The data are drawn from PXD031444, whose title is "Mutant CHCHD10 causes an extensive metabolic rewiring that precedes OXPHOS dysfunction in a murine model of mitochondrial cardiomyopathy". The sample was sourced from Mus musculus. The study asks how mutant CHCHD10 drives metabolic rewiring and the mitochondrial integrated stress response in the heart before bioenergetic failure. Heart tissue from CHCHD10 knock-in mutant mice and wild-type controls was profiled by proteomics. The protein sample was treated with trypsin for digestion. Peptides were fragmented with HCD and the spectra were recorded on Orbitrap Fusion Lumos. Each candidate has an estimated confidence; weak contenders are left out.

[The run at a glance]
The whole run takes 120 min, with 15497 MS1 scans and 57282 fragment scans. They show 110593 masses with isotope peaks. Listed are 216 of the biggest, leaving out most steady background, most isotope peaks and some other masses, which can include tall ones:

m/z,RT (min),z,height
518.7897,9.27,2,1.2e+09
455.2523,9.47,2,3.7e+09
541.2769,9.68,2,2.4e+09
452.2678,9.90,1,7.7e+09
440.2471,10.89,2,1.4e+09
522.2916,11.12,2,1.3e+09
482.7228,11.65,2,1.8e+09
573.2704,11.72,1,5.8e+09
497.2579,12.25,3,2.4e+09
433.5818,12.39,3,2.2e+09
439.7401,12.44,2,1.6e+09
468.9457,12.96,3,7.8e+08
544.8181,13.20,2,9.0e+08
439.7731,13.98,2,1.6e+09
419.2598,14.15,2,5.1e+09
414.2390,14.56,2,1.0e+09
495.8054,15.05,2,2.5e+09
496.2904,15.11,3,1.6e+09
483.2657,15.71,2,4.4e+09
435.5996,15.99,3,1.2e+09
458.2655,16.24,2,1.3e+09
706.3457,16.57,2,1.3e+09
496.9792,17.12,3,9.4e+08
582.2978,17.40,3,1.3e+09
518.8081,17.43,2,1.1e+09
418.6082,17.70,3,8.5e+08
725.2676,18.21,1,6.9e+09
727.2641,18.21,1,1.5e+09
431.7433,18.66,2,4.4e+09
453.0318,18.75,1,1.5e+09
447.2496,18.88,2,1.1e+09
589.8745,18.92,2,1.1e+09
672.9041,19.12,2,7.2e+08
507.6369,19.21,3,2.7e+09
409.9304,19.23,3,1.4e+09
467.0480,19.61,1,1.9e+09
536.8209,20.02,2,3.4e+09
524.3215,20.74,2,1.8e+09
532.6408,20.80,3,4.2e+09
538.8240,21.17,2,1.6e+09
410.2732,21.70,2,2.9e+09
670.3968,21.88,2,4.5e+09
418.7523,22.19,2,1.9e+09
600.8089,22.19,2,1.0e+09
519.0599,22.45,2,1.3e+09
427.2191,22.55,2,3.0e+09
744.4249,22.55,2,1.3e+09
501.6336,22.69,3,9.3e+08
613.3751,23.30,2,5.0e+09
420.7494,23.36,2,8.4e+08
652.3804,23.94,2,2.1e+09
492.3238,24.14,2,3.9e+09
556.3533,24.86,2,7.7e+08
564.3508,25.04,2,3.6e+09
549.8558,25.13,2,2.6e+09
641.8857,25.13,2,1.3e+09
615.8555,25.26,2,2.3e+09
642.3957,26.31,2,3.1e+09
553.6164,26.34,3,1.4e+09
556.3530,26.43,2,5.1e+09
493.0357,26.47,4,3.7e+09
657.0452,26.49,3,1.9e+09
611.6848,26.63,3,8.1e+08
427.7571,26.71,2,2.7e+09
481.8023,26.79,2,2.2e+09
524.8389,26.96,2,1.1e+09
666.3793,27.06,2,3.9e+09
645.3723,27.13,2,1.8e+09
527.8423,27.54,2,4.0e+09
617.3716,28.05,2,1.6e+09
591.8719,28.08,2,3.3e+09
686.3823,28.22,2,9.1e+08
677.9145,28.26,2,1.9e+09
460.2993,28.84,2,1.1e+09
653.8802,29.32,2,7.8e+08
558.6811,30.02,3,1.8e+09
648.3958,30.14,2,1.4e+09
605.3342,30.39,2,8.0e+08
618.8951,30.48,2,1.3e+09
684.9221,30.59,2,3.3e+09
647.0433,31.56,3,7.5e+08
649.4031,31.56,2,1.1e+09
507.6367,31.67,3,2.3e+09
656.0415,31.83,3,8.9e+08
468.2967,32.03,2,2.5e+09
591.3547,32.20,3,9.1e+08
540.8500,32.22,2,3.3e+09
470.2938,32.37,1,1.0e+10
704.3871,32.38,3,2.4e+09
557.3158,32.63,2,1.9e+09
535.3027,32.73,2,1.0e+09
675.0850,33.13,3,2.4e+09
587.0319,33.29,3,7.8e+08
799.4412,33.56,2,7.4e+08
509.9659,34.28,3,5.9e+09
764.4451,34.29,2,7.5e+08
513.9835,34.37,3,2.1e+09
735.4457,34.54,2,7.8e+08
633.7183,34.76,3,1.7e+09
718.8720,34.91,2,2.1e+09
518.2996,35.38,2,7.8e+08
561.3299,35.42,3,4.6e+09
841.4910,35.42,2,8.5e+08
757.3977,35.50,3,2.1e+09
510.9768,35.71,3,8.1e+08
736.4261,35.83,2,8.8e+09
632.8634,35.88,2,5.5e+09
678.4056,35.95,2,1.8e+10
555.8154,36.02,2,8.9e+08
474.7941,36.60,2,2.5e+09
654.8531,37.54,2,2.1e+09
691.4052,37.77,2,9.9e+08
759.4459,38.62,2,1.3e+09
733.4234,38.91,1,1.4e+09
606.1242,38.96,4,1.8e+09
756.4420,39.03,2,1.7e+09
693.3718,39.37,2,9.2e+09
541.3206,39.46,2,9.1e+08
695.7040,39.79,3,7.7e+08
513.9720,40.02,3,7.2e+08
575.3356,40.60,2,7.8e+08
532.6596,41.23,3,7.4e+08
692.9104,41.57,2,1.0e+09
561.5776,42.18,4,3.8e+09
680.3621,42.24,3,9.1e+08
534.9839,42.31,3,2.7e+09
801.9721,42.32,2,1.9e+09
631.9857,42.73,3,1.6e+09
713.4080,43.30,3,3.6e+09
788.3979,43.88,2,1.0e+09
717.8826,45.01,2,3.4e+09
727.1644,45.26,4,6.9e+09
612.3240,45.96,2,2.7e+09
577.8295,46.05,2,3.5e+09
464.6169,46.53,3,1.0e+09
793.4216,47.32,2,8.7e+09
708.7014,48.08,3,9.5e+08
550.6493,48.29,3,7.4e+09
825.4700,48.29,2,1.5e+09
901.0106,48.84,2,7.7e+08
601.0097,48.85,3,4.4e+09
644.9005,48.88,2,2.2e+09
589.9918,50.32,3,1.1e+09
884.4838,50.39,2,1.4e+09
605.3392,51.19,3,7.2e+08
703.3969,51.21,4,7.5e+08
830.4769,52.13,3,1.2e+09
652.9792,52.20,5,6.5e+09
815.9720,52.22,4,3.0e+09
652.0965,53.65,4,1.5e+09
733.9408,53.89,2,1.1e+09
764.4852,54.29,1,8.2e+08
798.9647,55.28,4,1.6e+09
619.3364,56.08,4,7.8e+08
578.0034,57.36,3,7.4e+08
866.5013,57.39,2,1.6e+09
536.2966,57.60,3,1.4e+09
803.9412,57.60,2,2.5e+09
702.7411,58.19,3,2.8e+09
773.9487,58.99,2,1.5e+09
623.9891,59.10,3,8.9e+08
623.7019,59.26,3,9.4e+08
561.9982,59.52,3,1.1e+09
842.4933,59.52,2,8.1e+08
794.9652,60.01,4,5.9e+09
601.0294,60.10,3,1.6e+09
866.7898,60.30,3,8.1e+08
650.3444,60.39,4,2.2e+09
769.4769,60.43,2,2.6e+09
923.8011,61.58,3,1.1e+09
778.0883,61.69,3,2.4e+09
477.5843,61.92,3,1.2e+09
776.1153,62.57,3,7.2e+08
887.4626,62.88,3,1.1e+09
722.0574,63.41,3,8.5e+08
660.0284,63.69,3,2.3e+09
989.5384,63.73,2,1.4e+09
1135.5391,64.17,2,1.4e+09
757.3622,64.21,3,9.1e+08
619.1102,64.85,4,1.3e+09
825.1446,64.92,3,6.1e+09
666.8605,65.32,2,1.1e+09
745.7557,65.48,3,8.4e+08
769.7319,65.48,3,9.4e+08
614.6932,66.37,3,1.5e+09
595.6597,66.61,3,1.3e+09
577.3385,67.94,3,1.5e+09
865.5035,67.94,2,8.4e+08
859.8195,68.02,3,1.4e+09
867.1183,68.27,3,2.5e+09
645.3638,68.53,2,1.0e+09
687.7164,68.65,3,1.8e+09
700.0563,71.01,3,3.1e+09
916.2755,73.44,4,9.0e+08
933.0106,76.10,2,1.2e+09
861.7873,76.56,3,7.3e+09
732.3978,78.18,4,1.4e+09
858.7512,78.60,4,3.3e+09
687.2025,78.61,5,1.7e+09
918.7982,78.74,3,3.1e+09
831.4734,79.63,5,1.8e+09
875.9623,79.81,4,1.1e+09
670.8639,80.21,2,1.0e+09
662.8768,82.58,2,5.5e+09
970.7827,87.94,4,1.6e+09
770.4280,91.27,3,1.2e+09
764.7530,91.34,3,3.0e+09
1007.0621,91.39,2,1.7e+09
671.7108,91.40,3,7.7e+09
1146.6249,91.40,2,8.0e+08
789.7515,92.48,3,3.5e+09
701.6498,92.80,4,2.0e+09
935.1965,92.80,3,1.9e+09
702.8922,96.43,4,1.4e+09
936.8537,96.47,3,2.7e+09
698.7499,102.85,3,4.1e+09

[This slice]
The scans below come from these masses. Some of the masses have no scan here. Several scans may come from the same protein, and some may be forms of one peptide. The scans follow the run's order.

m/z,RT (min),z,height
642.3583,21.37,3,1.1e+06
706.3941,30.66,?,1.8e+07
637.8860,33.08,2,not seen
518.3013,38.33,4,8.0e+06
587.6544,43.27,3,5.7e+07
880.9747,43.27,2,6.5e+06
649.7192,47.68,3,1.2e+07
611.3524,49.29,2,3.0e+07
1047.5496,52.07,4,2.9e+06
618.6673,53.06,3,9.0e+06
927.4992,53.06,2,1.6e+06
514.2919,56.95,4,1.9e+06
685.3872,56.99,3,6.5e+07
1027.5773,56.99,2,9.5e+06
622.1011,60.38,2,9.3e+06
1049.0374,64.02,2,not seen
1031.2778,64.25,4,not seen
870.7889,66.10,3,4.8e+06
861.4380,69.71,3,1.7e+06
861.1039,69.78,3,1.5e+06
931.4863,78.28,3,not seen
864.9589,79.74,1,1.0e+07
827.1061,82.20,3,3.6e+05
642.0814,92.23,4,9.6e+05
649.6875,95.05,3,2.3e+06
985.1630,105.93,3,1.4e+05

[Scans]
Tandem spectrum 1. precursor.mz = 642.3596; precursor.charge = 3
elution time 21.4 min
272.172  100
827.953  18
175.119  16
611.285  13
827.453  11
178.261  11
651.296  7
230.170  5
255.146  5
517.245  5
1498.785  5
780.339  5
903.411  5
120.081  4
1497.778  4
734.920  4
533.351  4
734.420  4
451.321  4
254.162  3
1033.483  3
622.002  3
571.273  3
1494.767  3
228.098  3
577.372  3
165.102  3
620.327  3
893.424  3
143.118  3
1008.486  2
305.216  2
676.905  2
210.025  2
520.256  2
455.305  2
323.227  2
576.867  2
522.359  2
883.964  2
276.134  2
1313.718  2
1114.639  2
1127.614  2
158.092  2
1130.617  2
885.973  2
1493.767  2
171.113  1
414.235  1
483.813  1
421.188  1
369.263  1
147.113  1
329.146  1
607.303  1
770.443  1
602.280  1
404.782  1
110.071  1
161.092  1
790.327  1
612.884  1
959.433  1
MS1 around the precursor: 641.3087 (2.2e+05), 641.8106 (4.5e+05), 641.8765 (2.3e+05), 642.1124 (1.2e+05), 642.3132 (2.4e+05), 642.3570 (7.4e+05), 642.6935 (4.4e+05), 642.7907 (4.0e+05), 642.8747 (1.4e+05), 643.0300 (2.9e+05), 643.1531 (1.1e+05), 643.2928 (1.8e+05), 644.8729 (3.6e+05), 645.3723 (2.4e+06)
Assigned peaks: {"y1-NH3": 158.092, "y1": 175.119, "y2-H2O": 254.162, "y2-NH3": 255.146, "y2": 272.172, "cleaved tag": 305.216, "b1 2+": 369.263, "b2 2+": 404.782, "b3 2+": 455.305, "b4 2+": 483.813, "b5 2+": 533.351, "b6 2+": 576.867, "b8 2+": 676.905, "b9 2+": 734.420, "b9 2+ M+1": 734.920, "b11 2+": 827.453, "b11 2+ M+1": 827.953}
Possible sequences:
1) (+304.21)-K(+304.21)ATGVSAEDADPR | 99%
From: Oxidation resistance protein 1 (Oxr1, Q4KMM3)

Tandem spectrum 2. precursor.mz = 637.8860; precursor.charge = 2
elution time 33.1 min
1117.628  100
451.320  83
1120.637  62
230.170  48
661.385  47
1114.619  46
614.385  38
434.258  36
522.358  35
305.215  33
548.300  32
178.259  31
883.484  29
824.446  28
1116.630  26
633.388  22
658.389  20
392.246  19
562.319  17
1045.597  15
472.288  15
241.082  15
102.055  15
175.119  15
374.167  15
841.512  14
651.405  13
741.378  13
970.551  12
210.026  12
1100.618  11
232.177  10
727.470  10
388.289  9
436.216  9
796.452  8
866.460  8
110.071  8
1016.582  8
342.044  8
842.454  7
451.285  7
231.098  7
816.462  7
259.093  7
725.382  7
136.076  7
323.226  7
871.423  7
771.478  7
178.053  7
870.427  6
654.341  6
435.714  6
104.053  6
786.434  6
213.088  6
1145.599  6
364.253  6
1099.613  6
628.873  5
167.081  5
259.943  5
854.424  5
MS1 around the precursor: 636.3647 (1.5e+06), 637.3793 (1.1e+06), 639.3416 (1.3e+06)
Assigned peaks: {"immonium E": 102.055, "y1": 175.119, "cleaved tag": 305.215, "b1": 434.258, "y7": 841.512}
Possible sequences:
1) (+304.21)-ERAPSRVR | 30%
From: N-acetylated alpha-linked acidic dipeptidase-like 2 (Naaladl2, A0A0N4SUJ3), if the peptide is right

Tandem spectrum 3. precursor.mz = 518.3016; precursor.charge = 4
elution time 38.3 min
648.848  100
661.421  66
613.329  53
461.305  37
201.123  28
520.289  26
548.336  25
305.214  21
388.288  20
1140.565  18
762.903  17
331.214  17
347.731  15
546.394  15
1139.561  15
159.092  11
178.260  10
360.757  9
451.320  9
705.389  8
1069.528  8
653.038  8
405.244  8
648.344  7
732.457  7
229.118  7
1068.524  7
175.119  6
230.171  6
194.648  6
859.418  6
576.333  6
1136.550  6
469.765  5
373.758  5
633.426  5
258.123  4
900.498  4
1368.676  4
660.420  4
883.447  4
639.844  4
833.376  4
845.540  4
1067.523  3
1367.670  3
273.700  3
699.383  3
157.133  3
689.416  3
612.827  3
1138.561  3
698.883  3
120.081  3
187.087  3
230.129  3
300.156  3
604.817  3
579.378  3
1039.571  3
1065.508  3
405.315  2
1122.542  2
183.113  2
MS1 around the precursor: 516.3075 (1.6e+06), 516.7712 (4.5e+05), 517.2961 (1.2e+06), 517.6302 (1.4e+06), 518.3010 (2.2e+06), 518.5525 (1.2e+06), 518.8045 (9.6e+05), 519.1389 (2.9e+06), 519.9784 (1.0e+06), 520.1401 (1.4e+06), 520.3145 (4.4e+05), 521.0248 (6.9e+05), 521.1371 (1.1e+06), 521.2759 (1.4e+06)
Assigned peaks: {"immonium W": 159.092, "y1": 175.119, "internal-DI-CO": 201.123, "internal-DI": 229.118, "internal-AW-CO": 230.129, "internal-AW": 258.123, "b2 2+": 273.700, "internal-DIA": 300.156, "cleaved tag": 305.214, "b3 2+": 331.214, "y3 2+": 347.731, "y4 2+": 405.244, "y5 2+": 469.765, "y6 2+": 520.289, "b2": 546.394, "internal-K(+304.21)D": 548.336, "y7-NH3 2+": 604.817, "y7 2+": 613.329, "a3": 633.426, "y8-H2O 2+": 639.844, "y8 2+": 648.848, "y11 3+": 653.038, "b3": 661.421, "y9 2+": 705.389, "internal-K(+304.21)DIA": 732.457, "y10 2+": 762.903, "b5": 845.540, "y6": 1039.571}
Possible sequences:
1) IK(+304.21)DIAWTEDSK(+304.21)R | 99%
From: WD repeat-containing protein 1 (Wdr1, O88342)

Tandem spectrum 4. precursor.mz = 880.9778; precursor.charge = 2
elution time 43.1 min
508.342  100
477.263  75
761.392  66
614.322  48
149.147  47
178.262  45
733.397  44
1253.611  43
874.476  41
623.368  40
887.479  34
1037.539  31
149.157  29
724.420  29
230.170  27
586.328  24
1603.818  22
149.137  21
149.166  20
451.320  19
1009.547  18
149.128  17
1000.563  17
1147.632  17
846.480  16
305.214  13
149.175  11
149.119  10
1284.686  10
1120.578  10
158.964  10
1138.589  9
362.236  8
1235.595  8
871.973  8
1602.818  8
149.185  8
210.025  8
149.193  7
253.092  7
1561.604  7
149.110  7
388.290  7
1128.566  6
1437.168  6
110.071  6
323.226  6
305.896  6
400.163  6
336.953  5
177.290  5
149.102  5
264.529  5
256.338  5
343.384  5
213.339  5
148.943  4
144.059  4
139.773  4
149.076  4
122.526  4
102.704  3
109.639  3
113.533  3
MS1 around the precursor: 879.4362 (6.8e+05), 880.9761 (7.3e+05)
Assigned peaks: {"immonium H": 110.071, "internal-DH": 253.092, "cleaved tag": 305.214, "b1": 362.236, "internal-DHF": 400.163, "y1": 451.320, "b2": 477.263, "y2": 508.342, "a3": 586.328, "b3": 614.322, "y3": 623.368, "y4": 724.420, "a4": 733.397, "b4": 761.392, "a5": 846.480, "p-H2O 2+": 871.973, "b5": 874.476, "y5": 887.479, "y6": 1000.563, "a6": 1009.547, "b6": 1037.539, "b7-H2O": 1120.578, "b7": 1138.589, "y7": 1147.632, "b8-H2O": 1235.595, "b8": 1253.611, "y8": 1284.686}
Possible sequences:
1) (+304.21)-GDHFLYTN(+0.98)GK(+304.21) | 99%
From: WD repeat-containing protein 1 (Wdr1, O88342)

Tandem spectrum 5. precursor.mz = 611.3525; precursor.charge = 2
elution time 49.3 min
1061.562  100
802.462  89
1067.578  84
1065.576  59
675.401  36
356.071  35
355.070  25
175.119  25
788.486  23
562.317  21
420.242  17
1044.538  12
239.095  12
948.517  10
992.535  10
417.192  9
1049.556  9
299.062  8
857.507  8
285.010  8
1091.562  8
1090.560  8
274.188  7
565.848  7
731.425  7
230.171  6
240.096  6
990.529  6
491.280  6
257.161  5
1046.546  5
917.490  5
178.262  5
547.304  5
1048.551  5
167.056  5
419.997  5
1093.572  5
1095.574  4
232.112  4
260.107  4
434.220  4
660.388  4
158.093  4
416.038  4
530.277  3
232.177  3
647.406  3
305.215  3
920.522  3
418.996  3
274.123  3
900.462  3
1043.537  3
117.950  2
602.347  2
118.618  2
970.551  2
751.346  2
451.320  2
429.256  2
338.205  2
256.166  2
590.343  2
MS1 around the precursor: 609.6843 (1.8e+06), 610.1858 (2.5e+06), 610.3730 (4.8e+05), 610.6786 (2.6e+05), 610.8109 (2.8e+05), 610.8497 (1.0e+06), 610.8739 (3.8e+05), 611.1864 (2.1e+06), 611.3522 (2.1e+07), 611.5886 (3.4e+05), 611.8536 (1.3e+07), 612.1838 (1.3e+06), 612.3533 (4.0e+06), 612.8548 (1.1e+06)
Assigned peaks: {"y1-NH3": 158.093, "y1": 175.119, "internal-AAL": 256.166, "y2-NH3": 257.161, "y2": 274.188, "cleaved tag": 305.215, "y3-NH3": 417.192, "b1": 420.242, "y3": 434.220, "b2": 491.280, "y4-NH3": 530.277, "y4": 547.304, "b3": 562.317, "p-H2O 2+": 602.347, "a4": 647.406, "y5": 660.388, "b4": 675.401, "y6": 731.425, "b5": 788.486, "y7": 802.462, "a6": 920.522, "b6": 948.517}
Possible sequences:
1) (+304.21)-DAALLC(+57.02)VR | 99%
From: Outer mitochondrial transmembrane helix translocase (Atad1, Q9D5T0)

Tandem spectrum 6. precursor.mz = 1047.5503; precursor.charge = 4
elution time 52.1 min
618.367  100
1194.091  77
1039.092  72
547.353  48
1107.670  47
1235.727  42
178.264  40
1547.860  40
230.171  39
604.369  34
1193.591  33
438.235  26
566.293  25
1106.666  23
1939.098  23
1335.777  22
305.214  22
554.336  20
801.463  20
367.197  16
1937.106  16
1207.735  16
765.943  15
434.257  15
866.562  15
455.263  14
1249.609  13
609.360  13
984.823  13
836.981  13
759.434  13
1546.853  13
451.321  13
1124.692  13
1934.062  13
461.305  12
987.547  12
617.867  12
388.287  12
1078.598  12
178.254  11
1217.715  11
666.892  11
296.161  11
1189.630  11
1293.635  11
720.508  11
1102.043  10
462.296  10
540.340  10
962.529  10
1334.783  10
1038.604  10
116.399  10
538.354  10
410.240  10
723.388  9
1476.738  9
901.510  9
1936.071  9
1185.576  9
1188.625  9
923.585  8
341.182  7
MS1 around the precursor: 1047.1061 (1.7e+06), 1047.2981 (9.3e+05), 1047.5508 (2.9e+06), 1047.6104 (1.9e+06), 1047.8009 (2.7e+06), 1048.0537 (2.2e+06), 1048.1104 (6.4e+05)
Assigned peaks: {"internal-PPT": 296.161, "cleaved tag": 305.214, "internal-PTAA": 341.182, "internal-PPTA": 367.197, "b1": 434.257, "internal-PPTAA": 438.235, "y1": 451.321, "b3 2+": 462.296, "y2": 538.354, "b5 2+": 554.336, "internal-PPTAAQ": 566.293, "b6-H2O 2+": 609.360, "b6 2+": 618.367, "b7 2+": 666.892, "y10 2+": 723.388, "b9 2+": 765.943, "b10 2+": 801.463, "b11 2+": 836.981, "b2": 866.562, "b3": 923.585, "y6": 962.529, "b5": 1107.670, "y8": 1188.625, "y8 M+1": 1189.630, "y19 2+": 1193.591, "y19 2+ M+1": 1194.091, "a6": 1207.735, "b6-H2O": 1217.715, "b6": 1235.727}
Possible sequences:
1) (+304.21)-EK(+304.21)GPSQPPTAAQPSGPVNMEETRPEGGYFSK(+304.21) at M+1 | 55%
2) (+304.21)-EK(+304.21)GPSQPPTAAQPSGPVN(+0.98)MEETRPEGGYFSK(+304.21) | 20%
3) (+304.21)-EK(+304.21)GPSQPPTAAQ(+0.98)PSGPVNMEETRPEGGYFSK(+304.21) | 15%
From: PALM2-AKAP2 fusion protein (Pakap, O54931)

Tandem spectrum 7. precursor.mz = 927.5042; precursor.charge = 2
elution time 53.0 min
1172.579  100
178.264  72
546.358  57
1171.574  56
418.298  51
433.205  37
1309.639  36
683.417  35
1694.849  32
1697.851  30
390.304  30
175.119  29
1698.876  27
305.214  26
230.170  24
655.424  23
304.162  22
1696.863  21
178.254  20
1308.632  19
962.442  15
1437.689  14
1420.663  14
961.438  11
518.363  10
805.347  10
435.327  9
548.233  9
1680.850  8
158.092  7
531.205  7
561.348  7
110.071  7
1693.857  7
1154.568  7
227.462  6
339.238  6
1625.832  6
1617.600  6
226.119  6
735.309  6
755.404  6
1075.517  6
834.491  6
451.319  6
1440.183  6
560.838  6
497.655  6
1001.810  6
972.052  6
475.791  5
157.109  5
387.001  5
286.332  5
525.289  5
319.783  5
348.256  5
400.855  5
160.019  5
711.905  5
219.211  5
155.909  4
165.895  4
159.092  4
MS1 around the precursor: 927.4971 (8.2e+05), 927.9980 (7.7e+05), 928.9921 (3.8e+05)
Assigned peaks: {"immonium H": 110.071, "y1-H2O": 157.109, "y1-NH3": 158.092, "immonium W": 159.092, "y1": 175.119, "y2": 304.162, "cleaved tag": 305.214, "a1": 390.304, "b1": 418.298, "y3": 433.205, "b6 2+": 475.791, "a2": 518.363, "y4-NH3": 531.205, "b2": 546.358, "y4": 548.233, "b8 2+": 560.838, "a3": 655.424, "b3": 683.417, "y6": 805.347, "y8": 961.438, "y10": 1171.574, "y11": 1308.632}
Possible sequences:
1) (+304.21)-LQHPLGVAWDEER | 90%
From: NHL repeat-containing protein 2 (Nhlrc2, Q8BZW8)

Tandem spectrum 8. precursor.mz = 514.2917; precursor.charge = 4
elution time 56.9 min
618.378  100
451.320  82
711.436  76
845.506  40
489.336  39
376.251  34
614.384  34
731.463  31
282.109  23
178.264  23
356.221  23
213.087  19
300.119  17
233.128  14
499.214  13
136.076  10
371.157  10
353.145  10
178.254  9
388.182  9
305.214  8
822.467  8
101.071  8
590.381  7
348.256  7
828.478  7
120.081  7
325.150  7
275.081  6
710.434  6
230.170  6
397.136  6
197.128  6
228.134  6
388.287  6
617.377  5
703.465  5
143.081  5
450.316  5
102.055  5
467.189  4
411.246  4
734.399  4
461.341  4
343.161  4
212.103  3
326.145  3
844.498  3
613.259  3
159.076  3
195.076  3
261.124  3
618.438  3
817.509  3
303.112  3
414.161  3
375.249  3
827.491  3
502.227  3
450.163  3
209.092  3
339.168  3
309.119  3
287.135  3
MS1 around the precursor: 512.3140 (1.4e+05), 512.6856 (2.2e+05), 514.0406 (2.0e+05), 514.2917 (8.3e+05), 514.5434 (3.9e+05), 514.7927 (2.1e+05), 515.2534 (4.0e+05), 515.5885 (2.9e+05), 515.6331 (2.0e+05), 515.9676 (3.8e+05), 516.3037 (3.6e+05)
Assigned peaks: {"immonium Q": 101.071, "immonium E": 102.055, "immonium Y": 136.076, "internal-SA": 159.076, "internal-NP": 212.103, "internal-PD": 213.087, "internal-IN": 228.134, "internal-PY-CO": 233.128, "internal-PY": 261.124, "internal-PDS-H2O": 282.109, "internal-SAQ": 287.135, "internal-PDS": 300.119, "cleaved tag": 305.214, "a1": 348.256, "y3 2+": 356.221, "internal-PDSA": 371.157, "b1": 376.251, "internal-NPDS": 414.161, "y1": 451.320, "a2": 461.341, "b2": 489.336, "internal-PDSAQ": 499.214, "a3": 590.381, "y2": 614.384, "b3": 618.378, "a4": 703.465, "y3": 711.436, "b4": 731.463, "a5": 817.509, "y4-NH3": 822.467, "b5-H2O": 827.491, "b5-NH3": 828.478, "b5": 845.506}
Possible sequences:
1) (+304.21)-AIEINPDSAQPYK(+304.21) | 99%
From: Hsc70-interacting protein (St13, Q99L47)

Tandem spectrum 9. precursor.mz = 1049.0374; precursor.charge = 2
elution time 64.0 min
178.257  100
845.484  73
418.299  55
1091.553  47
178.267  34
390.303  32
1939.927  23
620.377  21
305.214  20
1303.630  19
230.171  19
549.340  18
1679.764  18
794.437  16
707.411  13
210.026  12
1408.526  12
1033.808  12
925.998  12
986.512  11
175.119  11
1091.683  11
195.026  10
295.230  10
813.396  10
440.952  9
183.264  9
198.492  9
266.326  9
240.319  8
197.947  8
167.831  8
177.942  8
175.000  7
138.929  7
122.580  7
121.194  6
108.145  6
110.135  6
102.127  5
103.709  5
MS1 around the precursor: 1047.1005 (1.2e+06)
Assigned peaks: {"y1": 175.119, "cleaved tag": 305.214, "a1": 390.303, "b1": 418.299, "b2": 549.340, "b3": 620.377, "b4": 707.411, "b5": 794.437, "y8": 845.484, "y10": 1091.553, "y12": 1303.630, "y16": 1679.764}
Possible sequences:
1) (+304.21)-IMASSPDMDQATVSALR | 99%
From: Pyrroline-5-carboxylate reductase 1, mitochondrial (Pycr1, Q922W5)

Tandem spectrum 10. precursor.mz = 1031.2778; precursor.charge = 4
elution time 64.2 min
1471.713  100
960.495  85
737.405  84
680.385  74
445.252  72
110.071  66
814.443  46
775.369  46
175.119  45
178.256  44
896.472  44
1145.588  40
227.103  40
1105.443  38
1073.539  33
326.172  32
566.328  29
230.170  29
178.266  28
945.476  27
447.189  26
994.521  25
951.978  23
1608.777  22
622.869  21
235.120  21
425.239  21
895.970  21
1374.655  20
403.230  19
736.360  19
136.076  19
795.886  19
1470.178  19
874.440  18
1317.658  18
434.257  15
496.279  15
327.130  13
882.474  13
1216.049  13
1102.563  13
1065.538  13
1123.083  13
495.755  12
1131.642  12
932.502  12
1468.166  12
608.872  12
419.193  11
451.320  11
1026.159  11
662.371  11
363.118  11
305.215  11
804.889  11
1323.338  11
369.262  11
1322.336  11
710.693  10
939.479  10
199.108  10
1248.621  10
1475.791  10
Assigned peaks: {"immonium H": 110.071, "immonium Y": 136.076, "y1": 175.119, "internal-EP-CO": 199.108, "internal-EP": 227.103, "internal-HP": 235.120, "cleaved tag": 305.215, "internal-PEV": 326.172, "internal-DNP": 327.130, "b1 2+": 369.262, "internal-PEVV": 425.239, "y4": 445.252, "internal-PGYE": 447.189, "internal-PEVVA": 496.279, "b4 2+": 566.328, "b5 2+": 622.869, "b6 2+": 680.385, "y16 2+": 736.360, "b7 2+": 737.405, "y8": 775.369, "y17-H2O 2+": 795.886, "y17 2+": 804.889, "b9 2+": 814.443, "y9": 874.440, "b10 2+": 895.970, "y20 2+": 939.479, "y10": 945.476, "b11-NH3 2+": 951.978, "b11 2+": 960.495, "b13 2+": 1073.539, "b14 2+": 1123.083, "b4": 1131.642, "y12": 1145.588, "y15": 1374.655, "y16": 1471.713, "y17": 1608.777}
Possible sequences:
1) (+304.21)-K(+304.21)C(+57.02)FSIDNPGYEPEVVAVHPGGDTVAVGGTDGNVR | 99%
From: WD repeat-containing protein 1 (Wdr1, O88342)

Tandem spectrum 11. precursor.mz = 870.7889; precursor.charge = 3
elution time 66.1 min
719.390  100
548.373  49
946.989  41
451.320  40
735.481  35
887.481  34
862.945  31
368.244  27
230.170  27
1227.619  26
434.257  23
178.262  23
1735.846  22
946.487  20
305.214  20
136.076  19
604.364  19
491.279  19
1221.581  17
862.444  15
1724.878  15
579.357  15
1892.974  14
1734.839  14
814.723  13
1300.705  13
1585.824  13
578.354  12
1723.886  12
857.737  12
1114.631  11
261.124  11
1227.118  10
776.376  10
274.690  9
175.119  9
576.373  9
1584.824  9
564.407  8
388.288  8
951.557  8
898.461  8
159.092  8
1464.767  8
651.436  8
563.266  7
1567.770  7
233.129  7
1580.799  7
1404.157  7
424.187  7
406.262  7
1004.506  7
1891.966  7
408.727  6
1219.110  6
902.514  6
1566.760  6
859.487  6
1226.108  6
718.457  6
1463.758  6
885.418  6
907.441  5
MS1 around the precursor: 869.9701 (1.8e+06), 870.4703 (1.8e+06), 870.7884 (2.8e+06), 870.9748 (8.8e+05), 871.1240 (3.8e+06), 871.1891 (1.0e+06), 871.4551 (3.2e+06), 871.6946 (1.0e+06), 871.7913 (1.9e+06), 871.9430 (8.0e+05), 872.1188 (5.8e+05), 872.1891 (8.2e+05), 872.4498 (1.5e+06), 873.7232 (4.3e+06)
Assigned peaks: {"immonium Y": 136.076, "immonium W": 159.092, "internal-PY-CO": 233.129, "internal-PY": 261.124, "cleaved tag": 305.214, "y3 2+": 368.244, "a1": 406.262, "internal-PYY": 424.187, "b1": 434.257, "y1": 451.320, "b2": 491.279, "a3": 576.373, "b3": 604.364, "y3-NH3": 718.457, "b4": 719.390, "y3": 735.481, "a6": 859.487, "y10 2+": 862.444, "y10 2+ M+1": 862.945, "b6": 887.481, "y12 2+": 946.487, "y12 2+ M+1": 946.989, "y5": 951.557, "y7": 1300.705, "y8": 1463.758, "y8 M+1": 1464.767, "y10": 1723.886, "y10 M+1": 1724.878, "y12": 1891.966, "y12 M+1": 1892.974}
Possible sequences:
1) (+304.21)-EGIDPAPYYWYTDQRK(+304.21) | 99%
From: Asparagine--tRNA ligase, cytoplasmic (Nars1, Q8BP47)

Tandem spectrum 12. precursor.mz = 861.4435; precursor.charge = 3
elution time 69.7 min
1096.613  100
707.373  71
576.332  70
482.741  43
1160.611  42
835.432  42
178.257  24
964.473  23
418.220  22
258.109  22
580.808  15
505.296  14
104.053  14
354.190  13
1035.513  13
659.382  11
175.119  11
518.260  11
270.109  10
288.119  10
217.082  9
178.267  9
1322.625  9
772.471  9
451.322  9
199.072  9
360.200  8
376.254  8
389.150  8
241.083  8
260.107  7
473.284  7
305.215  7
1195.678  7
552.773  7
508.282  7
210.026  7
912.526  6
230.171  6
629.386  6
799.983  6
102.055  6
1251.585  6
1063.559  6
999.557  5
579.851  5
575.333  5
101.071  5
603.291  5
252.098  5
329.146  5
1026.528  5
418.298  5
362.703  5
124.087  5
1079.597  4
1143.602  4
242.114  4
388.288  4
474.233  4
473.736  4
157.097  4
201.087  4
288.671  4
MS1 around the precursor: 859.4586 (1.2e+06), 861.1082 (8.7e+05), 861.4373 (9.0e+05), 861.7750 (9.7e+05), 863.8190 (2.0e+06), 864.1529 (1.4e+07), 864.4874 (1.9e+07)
Assigned peaks: {"immonium Q": 101.071, "immonium E": 102.055, "immonium M": 104.053, "y1": 175.119, "internal-SE-H2O": 199.072, "internal-EA": 201.087, "internal-SE": 217.082, "internal-PSG": 242.114, "internal-QE": 258.109, "internal-MQ": 260.107, "internal-EAS-H2O": 270.109, "internal-EAS": 288.119, "cleaved tag": 305.215, "internal-QEA": 329.146, "y3": 360.200, "b1": 376.254, "internal-MQE": 389.150, "y4": 473.284, "b2": 505.296, "b3": 576.332, "y11 2+": 580.808, "y6": 659.382, "b4": 707.373, "y7": 772.471, "b5": 835.432, "y9-CH4SO": 912.526, "b6": 964.473, "y10-CH4SO": 999.557, "b7": 1035.513, "y10": 1063.559, "y11-CH4SO": 1096.613, "y11": 1160.611, "y12-CH4SO": 1195.678, "b9": 1251.585, "b10": 1322.625}
Possible sequences:
1) (+304.21)-AEAMQEASEAVPSGM(+15.99)LSVLGQR at M+1 | 90%
From: Malonyl-CoA-acyl carrier protein transacylase, mitochondrial (Mcat, Q8R3F5)

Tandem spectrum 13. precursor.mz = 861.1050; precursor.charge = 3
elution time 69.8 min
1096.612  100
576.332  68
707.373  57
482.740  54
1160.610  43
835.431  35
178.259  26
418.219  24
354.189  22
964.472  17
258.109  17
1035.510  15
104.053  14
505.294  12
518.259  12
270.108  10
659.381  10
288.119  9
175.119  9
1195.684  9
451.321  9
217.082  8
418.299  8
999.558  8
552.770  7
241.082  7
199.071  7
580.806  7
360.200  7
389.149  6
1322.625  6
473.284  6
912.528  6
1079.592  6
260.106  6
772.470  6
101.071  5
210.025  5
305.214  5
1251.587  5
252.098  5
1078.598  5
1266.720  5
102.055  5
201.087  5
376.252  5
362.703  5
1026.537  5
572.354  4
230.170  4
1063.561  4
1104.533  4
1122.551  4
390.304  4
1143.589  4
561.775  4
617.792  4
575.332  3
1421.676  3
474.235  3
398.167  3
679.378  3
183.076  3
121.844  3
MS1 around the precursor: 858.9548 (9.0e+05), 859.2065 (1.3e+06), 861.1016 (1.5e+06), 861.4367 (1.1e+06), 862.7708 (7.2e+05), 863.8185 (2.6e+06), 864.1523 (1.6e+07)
Assigned peaks: {"immonium Q": 101.071, "immonium E": 102.055, "immonium M": 104.053, "y1": 175.119, "internal-EA-H2O": 183.076, "internal-SE-H2O": 199.071, "internal-EA": 201.087, "internal-SE": 217.082, "internal-QE": 258.109, "internal-MQ": 260.106, "internal-EAS-H2O": 270.108, "internal-EAS": 288.119, "cleaved tag": 305.214, "y3": 360.200, "b1": 376.252, "internal-MQE": 389.149, "y4": 473.284, "b2": 505.294, "y5": 572.354, "b3": 576.332, "y11 2+": 580.806, "y6": 659.381, "a4": 679.378, "b4": 707.373, "y7": 772.470, "b5": 835.431, "y9-CH4SO": 912.528, "b6": 964.472, "y10-CH4SO": 999.558, "b7": 1035.510, "y10": 1063.561, "y11-CH4SO": 1096.612, "b8-H2O": 1104.533, "b8": 1122.551, "y11-NH3": 1143.589, "y11": 1160.610, "y12-CH4SO": 1195.684, "b9": 1251.587, "y13-CH4SO": 1266.720, "b10": 1322.625}
Possible sequences:
1) (+304.21)-AEAMQEASEAVPSGM(+15.99)LSVLGQR | 99%
From: Malonyl-CoA-acyl carrier protein transacylase, mitochondrial (Mcat, Q8R3F5)

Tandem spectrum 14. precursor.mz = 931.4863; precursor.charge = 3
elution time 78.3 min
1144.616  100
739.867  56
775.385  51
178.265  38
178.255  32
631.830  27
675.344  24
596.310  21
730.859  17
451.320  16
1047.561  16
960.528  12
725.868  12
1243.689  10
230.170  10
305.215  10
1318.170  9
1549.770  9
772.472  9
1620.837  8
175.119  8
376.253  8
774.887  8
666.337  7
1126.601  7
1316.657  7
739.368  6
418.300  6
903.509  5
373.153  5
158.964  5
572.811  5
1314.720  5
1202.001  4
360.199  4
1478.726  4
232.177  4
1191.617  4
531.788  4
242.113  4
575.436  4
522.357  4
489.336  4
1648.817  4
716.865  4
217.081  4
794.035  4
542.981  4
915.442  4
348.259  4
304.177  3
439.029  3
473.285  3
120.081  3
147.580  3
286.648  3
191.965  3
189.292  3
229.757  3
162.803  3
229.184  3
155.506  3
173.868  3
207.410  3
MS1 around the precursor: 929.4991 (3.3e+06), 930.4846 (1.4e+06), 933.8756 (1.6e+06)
Compared with scan 13, the neutral mass is about 211.14 Da heavier. Shared peaks include that scan's b1, y1, y3, y4 and y7.
Assigned peaks: {"y1": 175.119, "internal-SE": 217.081, "internal-PSG": 242.113, "cleaved tag": 305.215, "a1": 348.259, "y3": 360.199, "internal-PSGM": 373.153, "b1": 376.253, "y4": 473.285, "b7 2+": 531.788, "y11 2+": 572.811, "b8 2+": 596.310, "b9 2+": 631.830, "b10-H2O 2+": 666.337, "b10 2+": 675.344, "b11-H2O 2+": 730.859, "b11 2+": 739.867, "y7": 772.472, "b12 2+": 775.385, "y8": 903.509, "y9": 960.528, "y10": 1047.561, "y11-H2O": 1126.601, "y11": 1144.616, "b8": 1191.617, "y12": 1243.689, "y13": 1314.720, "b11": 1478.726, "b12": 1549.770, "a13": 1620.837, "b13": 1648.817}
Possible sequences:
1) (+304.21)-ARAEAMQEASEAVPSGMLSVLGQR | 99%
From: Malonyl-CoA-acyl carrier protein transacylase, mitochondrial (Mcat, Q8R3F5)

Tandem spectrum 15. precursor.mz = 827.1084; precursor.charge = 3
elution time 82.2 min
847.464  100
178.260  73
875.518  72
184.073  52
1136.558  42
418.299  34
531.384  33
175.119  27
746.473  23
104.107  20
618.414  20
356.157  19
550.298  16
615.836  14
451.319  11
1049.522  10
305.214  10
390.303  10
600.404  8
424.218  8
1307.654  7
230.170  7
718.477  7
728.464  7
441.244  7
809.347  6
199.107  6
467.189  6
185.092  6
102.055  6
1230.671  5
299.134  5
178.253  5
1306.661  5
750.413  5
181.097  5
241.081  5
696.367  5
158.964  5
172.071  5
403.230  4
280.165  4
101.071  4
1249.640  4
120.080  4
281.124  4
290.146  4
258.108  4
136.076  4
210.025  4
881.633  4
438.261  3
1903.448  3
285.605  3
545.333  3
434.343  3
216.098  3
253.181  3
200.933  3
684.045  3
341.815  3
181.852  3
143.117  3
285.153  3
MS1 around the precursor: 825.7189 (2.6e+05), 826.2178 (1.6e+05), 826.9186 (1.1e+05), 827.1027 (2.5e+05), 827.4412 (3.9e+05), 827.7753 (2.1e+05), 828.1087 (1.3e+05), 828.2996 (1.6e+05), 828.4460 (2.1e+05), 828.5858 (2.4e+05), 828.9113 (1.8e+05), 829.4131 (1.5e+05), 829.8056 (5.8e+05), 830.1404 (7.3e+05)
Assigned peaks: {"immonium Q": 101.071, "immonium E": 102.055, "immonium F": 120.080, "internal-NG": 172.071, "y1": 175.119, "internal-PT-H2O": 181.097, "internal-PS": 185.092, "internal-PT": 199.107, "internal-SQ": 216.098, "internal-QE": 258.108, "internal-PSN-H2O": 281.124, "internal-NGI": 285.153, "y2": 290.146, "internal-PSN": 299.134, "cleaved tag": 305.214, "internal-PSNG": 356.157, "a1": 390.303, "y3": 403.230, "b1": 418.299, "b2": 531.384, "y4": 550.298, "b3-H2O": 600.404, "b3": 618.414, "a4": 718.477, "b4-H2O": 728.464, "b4": 746.473, "y6": 750.413, "y7": 847.464, "b5": 875.518, "y9": 1049.522, "y10": 1136.558, "b9": 1230.671, "y11": 1249.640, "y12": 1306.661, "y12 M+1": 1307.654}
Possible sequences:
1) (+304.21)-LLSQEPSNGISSDPTVFLDR | 99%
From: Transportin-3 (Tnpo3, Q6P2B1)

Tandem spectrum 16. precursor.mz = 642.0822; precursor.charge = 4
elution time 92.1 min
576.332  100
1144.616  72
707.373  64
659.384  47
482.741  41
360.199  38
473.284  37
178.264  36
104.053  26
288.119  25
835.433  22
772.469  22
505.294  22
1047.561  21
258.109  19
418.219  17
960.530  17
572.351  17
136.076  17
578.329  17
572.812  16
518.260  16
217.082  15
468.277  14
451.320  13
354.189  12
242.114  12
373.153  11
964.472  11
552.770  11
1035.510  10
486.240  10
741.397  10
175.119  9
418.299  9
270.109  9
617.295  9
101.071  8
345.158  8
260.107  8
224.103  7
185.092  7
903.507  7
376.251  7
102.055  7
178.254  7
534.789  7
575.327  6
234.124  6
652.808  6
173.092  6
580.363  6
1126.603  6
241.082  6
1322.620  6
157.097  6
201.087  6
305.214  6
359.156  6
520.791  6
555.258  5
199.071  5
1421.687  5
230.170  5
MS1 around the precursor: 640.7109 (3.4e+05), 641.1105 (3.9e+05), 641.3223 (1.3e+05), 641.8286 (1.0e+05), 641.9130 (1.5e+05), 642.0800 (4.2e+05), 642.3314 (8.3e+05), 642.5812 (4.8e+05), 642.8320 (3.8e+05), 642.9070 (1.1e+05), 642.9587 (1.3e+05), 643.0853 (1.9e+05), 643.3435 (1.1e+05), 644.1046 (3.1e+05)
Compared with scan 13, this peptide measures about 15.99 Da lighter. Recurring here: that scan's b7, b10, y1, y3, y4, y5, y6 and y7. Moved by the same mass, divided by the ion's charge: that scan's y10 to 1047.561, y11 to 1144.616, y11 2+ to 572.812.
Assigned peaks: {"immonium Q": 101.071, "immonium E": 102.055, "immonium M": 104.053, "internal-PS-CO": 157.097, "internal-EA-CO": 173.092, "y1": 175.119, "internal-PS": 185.092, "internal-SE-H2O": 199.071, "internal-EA": 201.087, "internal-SE": 217.082, "internal-PSG-H2O": 224.103, "internal-PSG": 242.114, "internal-QE": 258.109, "internal-MQ": 260.107, "internal-EAS-H2O": 270.109, "internal-EAS": 288.119, "cleaved tag": 305.214, "internal-ASEA": 359.156, "y3": 360.199, "internal-PSGM": 373.153, "b1": 376.251, "y4": 473.284, "internal-PSGML": 486.240, "b2": 505.294, "y5": 572.351, "y11 2+": 572.812, "b3": 576.332, "y6": 659.384, "b4": 707.373, "y7": 772.469, "b5": 835.433, "y8": 903.507, "y9": 960.530, "b6": 964.472, "b7": 1035.510, "y10": 1047.561, "y11-H2O": 1126.603, "y11": 1144.616, "b10": 1322.620, "b11": 1421.687}
Possible sequences:
1) (+304.21)-AEAMQEASEAVPSGMLSVLGQR | 99%
From: Malonyl-CoA-acyl carrier protein transacylase, mitochondrial (Mcat, Q8R3F5)

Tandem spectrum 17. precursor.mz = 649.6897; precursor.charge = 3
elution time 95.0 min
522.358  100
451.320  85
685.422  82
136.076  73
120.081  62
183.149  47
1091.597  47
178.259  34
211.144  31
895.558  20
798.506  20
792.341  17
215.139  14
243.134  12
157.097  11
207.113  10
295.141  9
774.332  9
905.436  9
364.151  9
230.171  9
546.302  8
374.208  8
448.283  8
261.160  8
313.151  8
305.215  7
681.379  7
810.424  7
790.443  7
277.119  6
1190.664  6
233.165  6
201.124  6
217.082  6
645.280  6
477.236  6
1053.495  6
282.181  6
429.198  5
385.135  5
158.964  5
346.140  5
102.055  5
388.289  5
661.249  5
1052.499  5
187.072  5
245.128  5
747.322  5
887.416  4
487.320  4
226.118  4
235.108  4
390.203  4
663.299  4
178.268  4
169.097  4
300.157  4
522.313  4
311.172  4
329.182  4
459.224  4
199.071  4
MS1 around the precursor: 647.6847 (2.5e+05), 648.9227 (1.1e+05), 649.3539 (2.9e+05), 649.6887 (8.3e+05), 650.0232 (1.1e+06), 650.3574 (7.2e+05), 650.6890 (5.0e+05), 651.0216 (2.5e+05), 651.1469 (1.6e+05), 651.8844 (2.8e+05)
Assigned peaks: {"immonium E": 102.055, "immonium F": 120.081, "immonium Y": 136.076, "internal-PL-CO": 183.149, "internal-EG": 187.072, "internal-ES-H2O": 199.071, "internal-YA-CO": 207.113, "internal-PL": 211.144, "a2": 215.139, "internal-ES": 217.082, "internal-FL-CO": 233.165, "internal-YA": 235.108, "b2": 243.134, "internal-FP": 245.128, "internal-FL": 261.160, "internal-EF": 277.119, "b3": 300.157, "cleaved tag": 305.215, "internal-SEF-H2O": 346.140, "internal-SEF": 364.151, "internal-PLY": 374.208, "internal-EFL": 390.203, "b4": 429.198, "y5 2+": 448.283, "y1": 451.320, "internal-SEFL": 477.236, "y2": 522.358, "y3": 685.422, "b7-H2O": 774.332, "b7": 792.341, "y4": 798.506, "b8-H2O": 887.416, "y5": 895.558, "b9": 1052.499, "b9 M+1": 1053.495}
Possible sequences:
1) LEGESEFLFPLYAK(+304.21) | 99%
From: Gamma-sarcoglycan (Sgcg, P82348)

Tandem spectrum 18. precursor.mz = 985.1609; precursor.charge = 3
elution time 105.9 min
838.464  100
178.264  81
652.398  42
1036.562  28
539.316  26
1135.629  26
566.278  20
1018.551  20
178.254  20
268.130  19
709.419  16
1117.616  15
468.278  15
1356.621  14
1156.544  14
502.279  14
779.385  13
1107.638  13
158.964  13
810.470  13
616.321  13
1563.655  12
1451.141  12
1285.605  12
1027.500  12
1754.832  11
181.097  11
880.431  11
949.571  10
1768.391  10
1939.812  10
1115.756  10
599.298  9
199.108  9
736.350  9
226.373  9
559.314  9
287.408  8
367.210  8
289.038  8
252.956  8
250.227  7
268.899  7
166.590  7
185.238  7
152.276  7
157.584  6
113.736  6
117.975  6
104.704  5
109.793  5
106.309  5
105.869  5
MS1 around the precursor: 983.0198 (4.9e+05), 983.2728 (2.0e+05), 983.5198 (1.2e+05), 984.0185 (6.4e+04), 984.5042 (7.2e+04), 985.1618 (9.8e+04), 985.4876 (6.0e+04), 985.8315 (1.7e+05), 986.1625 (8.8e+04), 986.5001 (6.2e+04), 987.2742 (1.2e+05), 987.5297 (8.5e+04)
Assigned peaks: {"b1": 468.278, "y4-CH4SO": 502.279, "b2": 539.316, "y4": 566.278, "y5-CH4SO": 616.321, "b3": 652.398, "b4": 709.419, "y6-CH4SO": 779.385, "a5": 810.470, "b5": 838.464, "y7-CH4SO": 880.431, "b7-H2O": 1018.551, "y8-CH4SO": 1027.500, "b7": 1036.562, "a8": 1107.638, "b8-H2O": 1117.616, "b8": 1135.629, "y9-CH4SO": 1156.544, "y11-CH4SO": 1356.621, "y15-CH4SO": 1754.832}
Possible sequences:
1) (+304.21)-YAIGEPTVPSTLAEEFTYNPFM(+15.99)R | 90%
From: Hydroxyacylglutathione hydrolase, mitochondrial (Hagh, Q99KB8)

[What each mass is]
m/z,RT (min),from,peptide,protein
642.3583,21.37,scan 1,(+304.21)-K(+304.21)ATGVSAEDADPR,Oxr1
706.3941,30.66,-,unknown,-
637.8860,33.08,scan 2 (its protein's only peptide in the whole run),(+304.21)-ERAPSRVR (only a guess),"Naaladl2, if the peptide is right (rests on one peptide)"
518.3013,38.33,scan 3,IK(+304.21)DIAWTEDSK(+304.21)R,Wdr1
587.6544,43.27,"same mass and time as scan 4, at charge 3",(+304.21)-GDHFLYTN(+0.98)GK(+304.21),Wdr1
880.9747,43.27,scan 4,(+304.21)-GDHFLYTN(+0.98)GK(+304.21),Wdr1
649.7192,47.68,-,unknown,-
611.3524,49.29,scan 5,(+304.21)-DAALLC(+57.02)VR,Atad1
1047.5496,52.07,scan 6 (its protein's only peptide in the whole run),(+304.21)-EK(+304.21)GPSQPPTAAQPSGPVNMEETRPEGGYFSK(+304.21) at M+1 (modification uncertain),Pakap (rests on one peptide)
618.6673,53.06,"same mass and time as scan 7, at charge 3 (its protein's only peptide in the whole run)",(+304.21)-LQHPLGVAWDEER,Nhlrc2 (rests on one peptide)
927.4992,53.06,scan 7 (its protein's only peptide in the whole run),(+304.21)-LQHPLGVAWDEER,Nhlrc2 (rests on one peptide)
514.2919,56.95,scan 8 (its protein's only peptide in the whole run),(+304.21)-AIEINPDSAQPYK(+304.21),St13 (rests on one peptide)
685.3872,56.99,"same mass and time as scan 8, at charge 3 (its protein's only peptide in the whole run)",(+304.21)-AIEINPDSAQPYK(+304.21),St13 (rests on one peptide)
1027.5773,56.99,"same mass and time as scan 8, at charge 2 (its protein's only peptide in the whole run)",(+304.21)-AIEINPDSAQPYK(+304.21),St13 (rests on one peptide)
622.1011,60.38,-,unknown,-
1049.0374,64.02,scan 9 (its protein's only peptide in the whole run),(+304.21)-IMASSPDMDQATVSALR,Pycr1 (rests on one peptide)
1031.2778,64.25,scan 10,(+304.21)-K(+304.21)C(+57.02)FSIDNPGYEPEVVAVHPGGDTVAVGGTDGNVR,Wdr1
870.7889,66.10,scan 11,(+304.21)-EGIDPAPYYWYTDQRK(+304.21),Nars1
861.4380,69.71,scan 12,(+304.21)-AEAMQEASEAVPSGM(+15.99)LSVLGQR at M+1,Mcat
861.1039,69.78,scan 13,(+304.21)-AEAMQEASEAVPSGM(+15.99)LSVLGQR,Mcat
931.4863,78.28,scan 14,(+304.21)-ARAEAMQEASEAVPSGMLSVLGQR,Mcat
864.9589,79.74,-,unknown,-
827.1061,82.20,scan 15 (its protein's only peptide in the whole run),(+304.21)-LLSQEPSNGISSDPTVFLDR,Tnpo3 (rests on one peptide)
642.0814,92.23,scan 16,(+304.21)-AEAMQEASEAVPSGMLSVLGQR,Mcat
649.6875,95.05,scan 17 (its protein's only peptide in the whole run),LEGESEFLFPLYAK(+304.21),Sgcg (rests on one peptide)
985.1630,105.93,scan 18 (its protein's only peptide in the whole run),(+304.21)-YAIGEPTVPSTLAEEFTYNPFM(+15.99)R,Hagh (rests on one peptide)

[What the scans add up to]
- Scans 3, 4 and 10: 3 peptides of WD repeat-containing protein 1 (Wdr1, O88342). These scans cover residues 29-38, 105-116 and 437-470 of its 606 residues.
- Scans 12, 13, 14 and 16: 2 peptides of Malonyl-CoA-acyl carrier protein transacylase, mitochondrial (Mcat, Q8R3F5). These scans cover residues 175-198 of its 381 residues.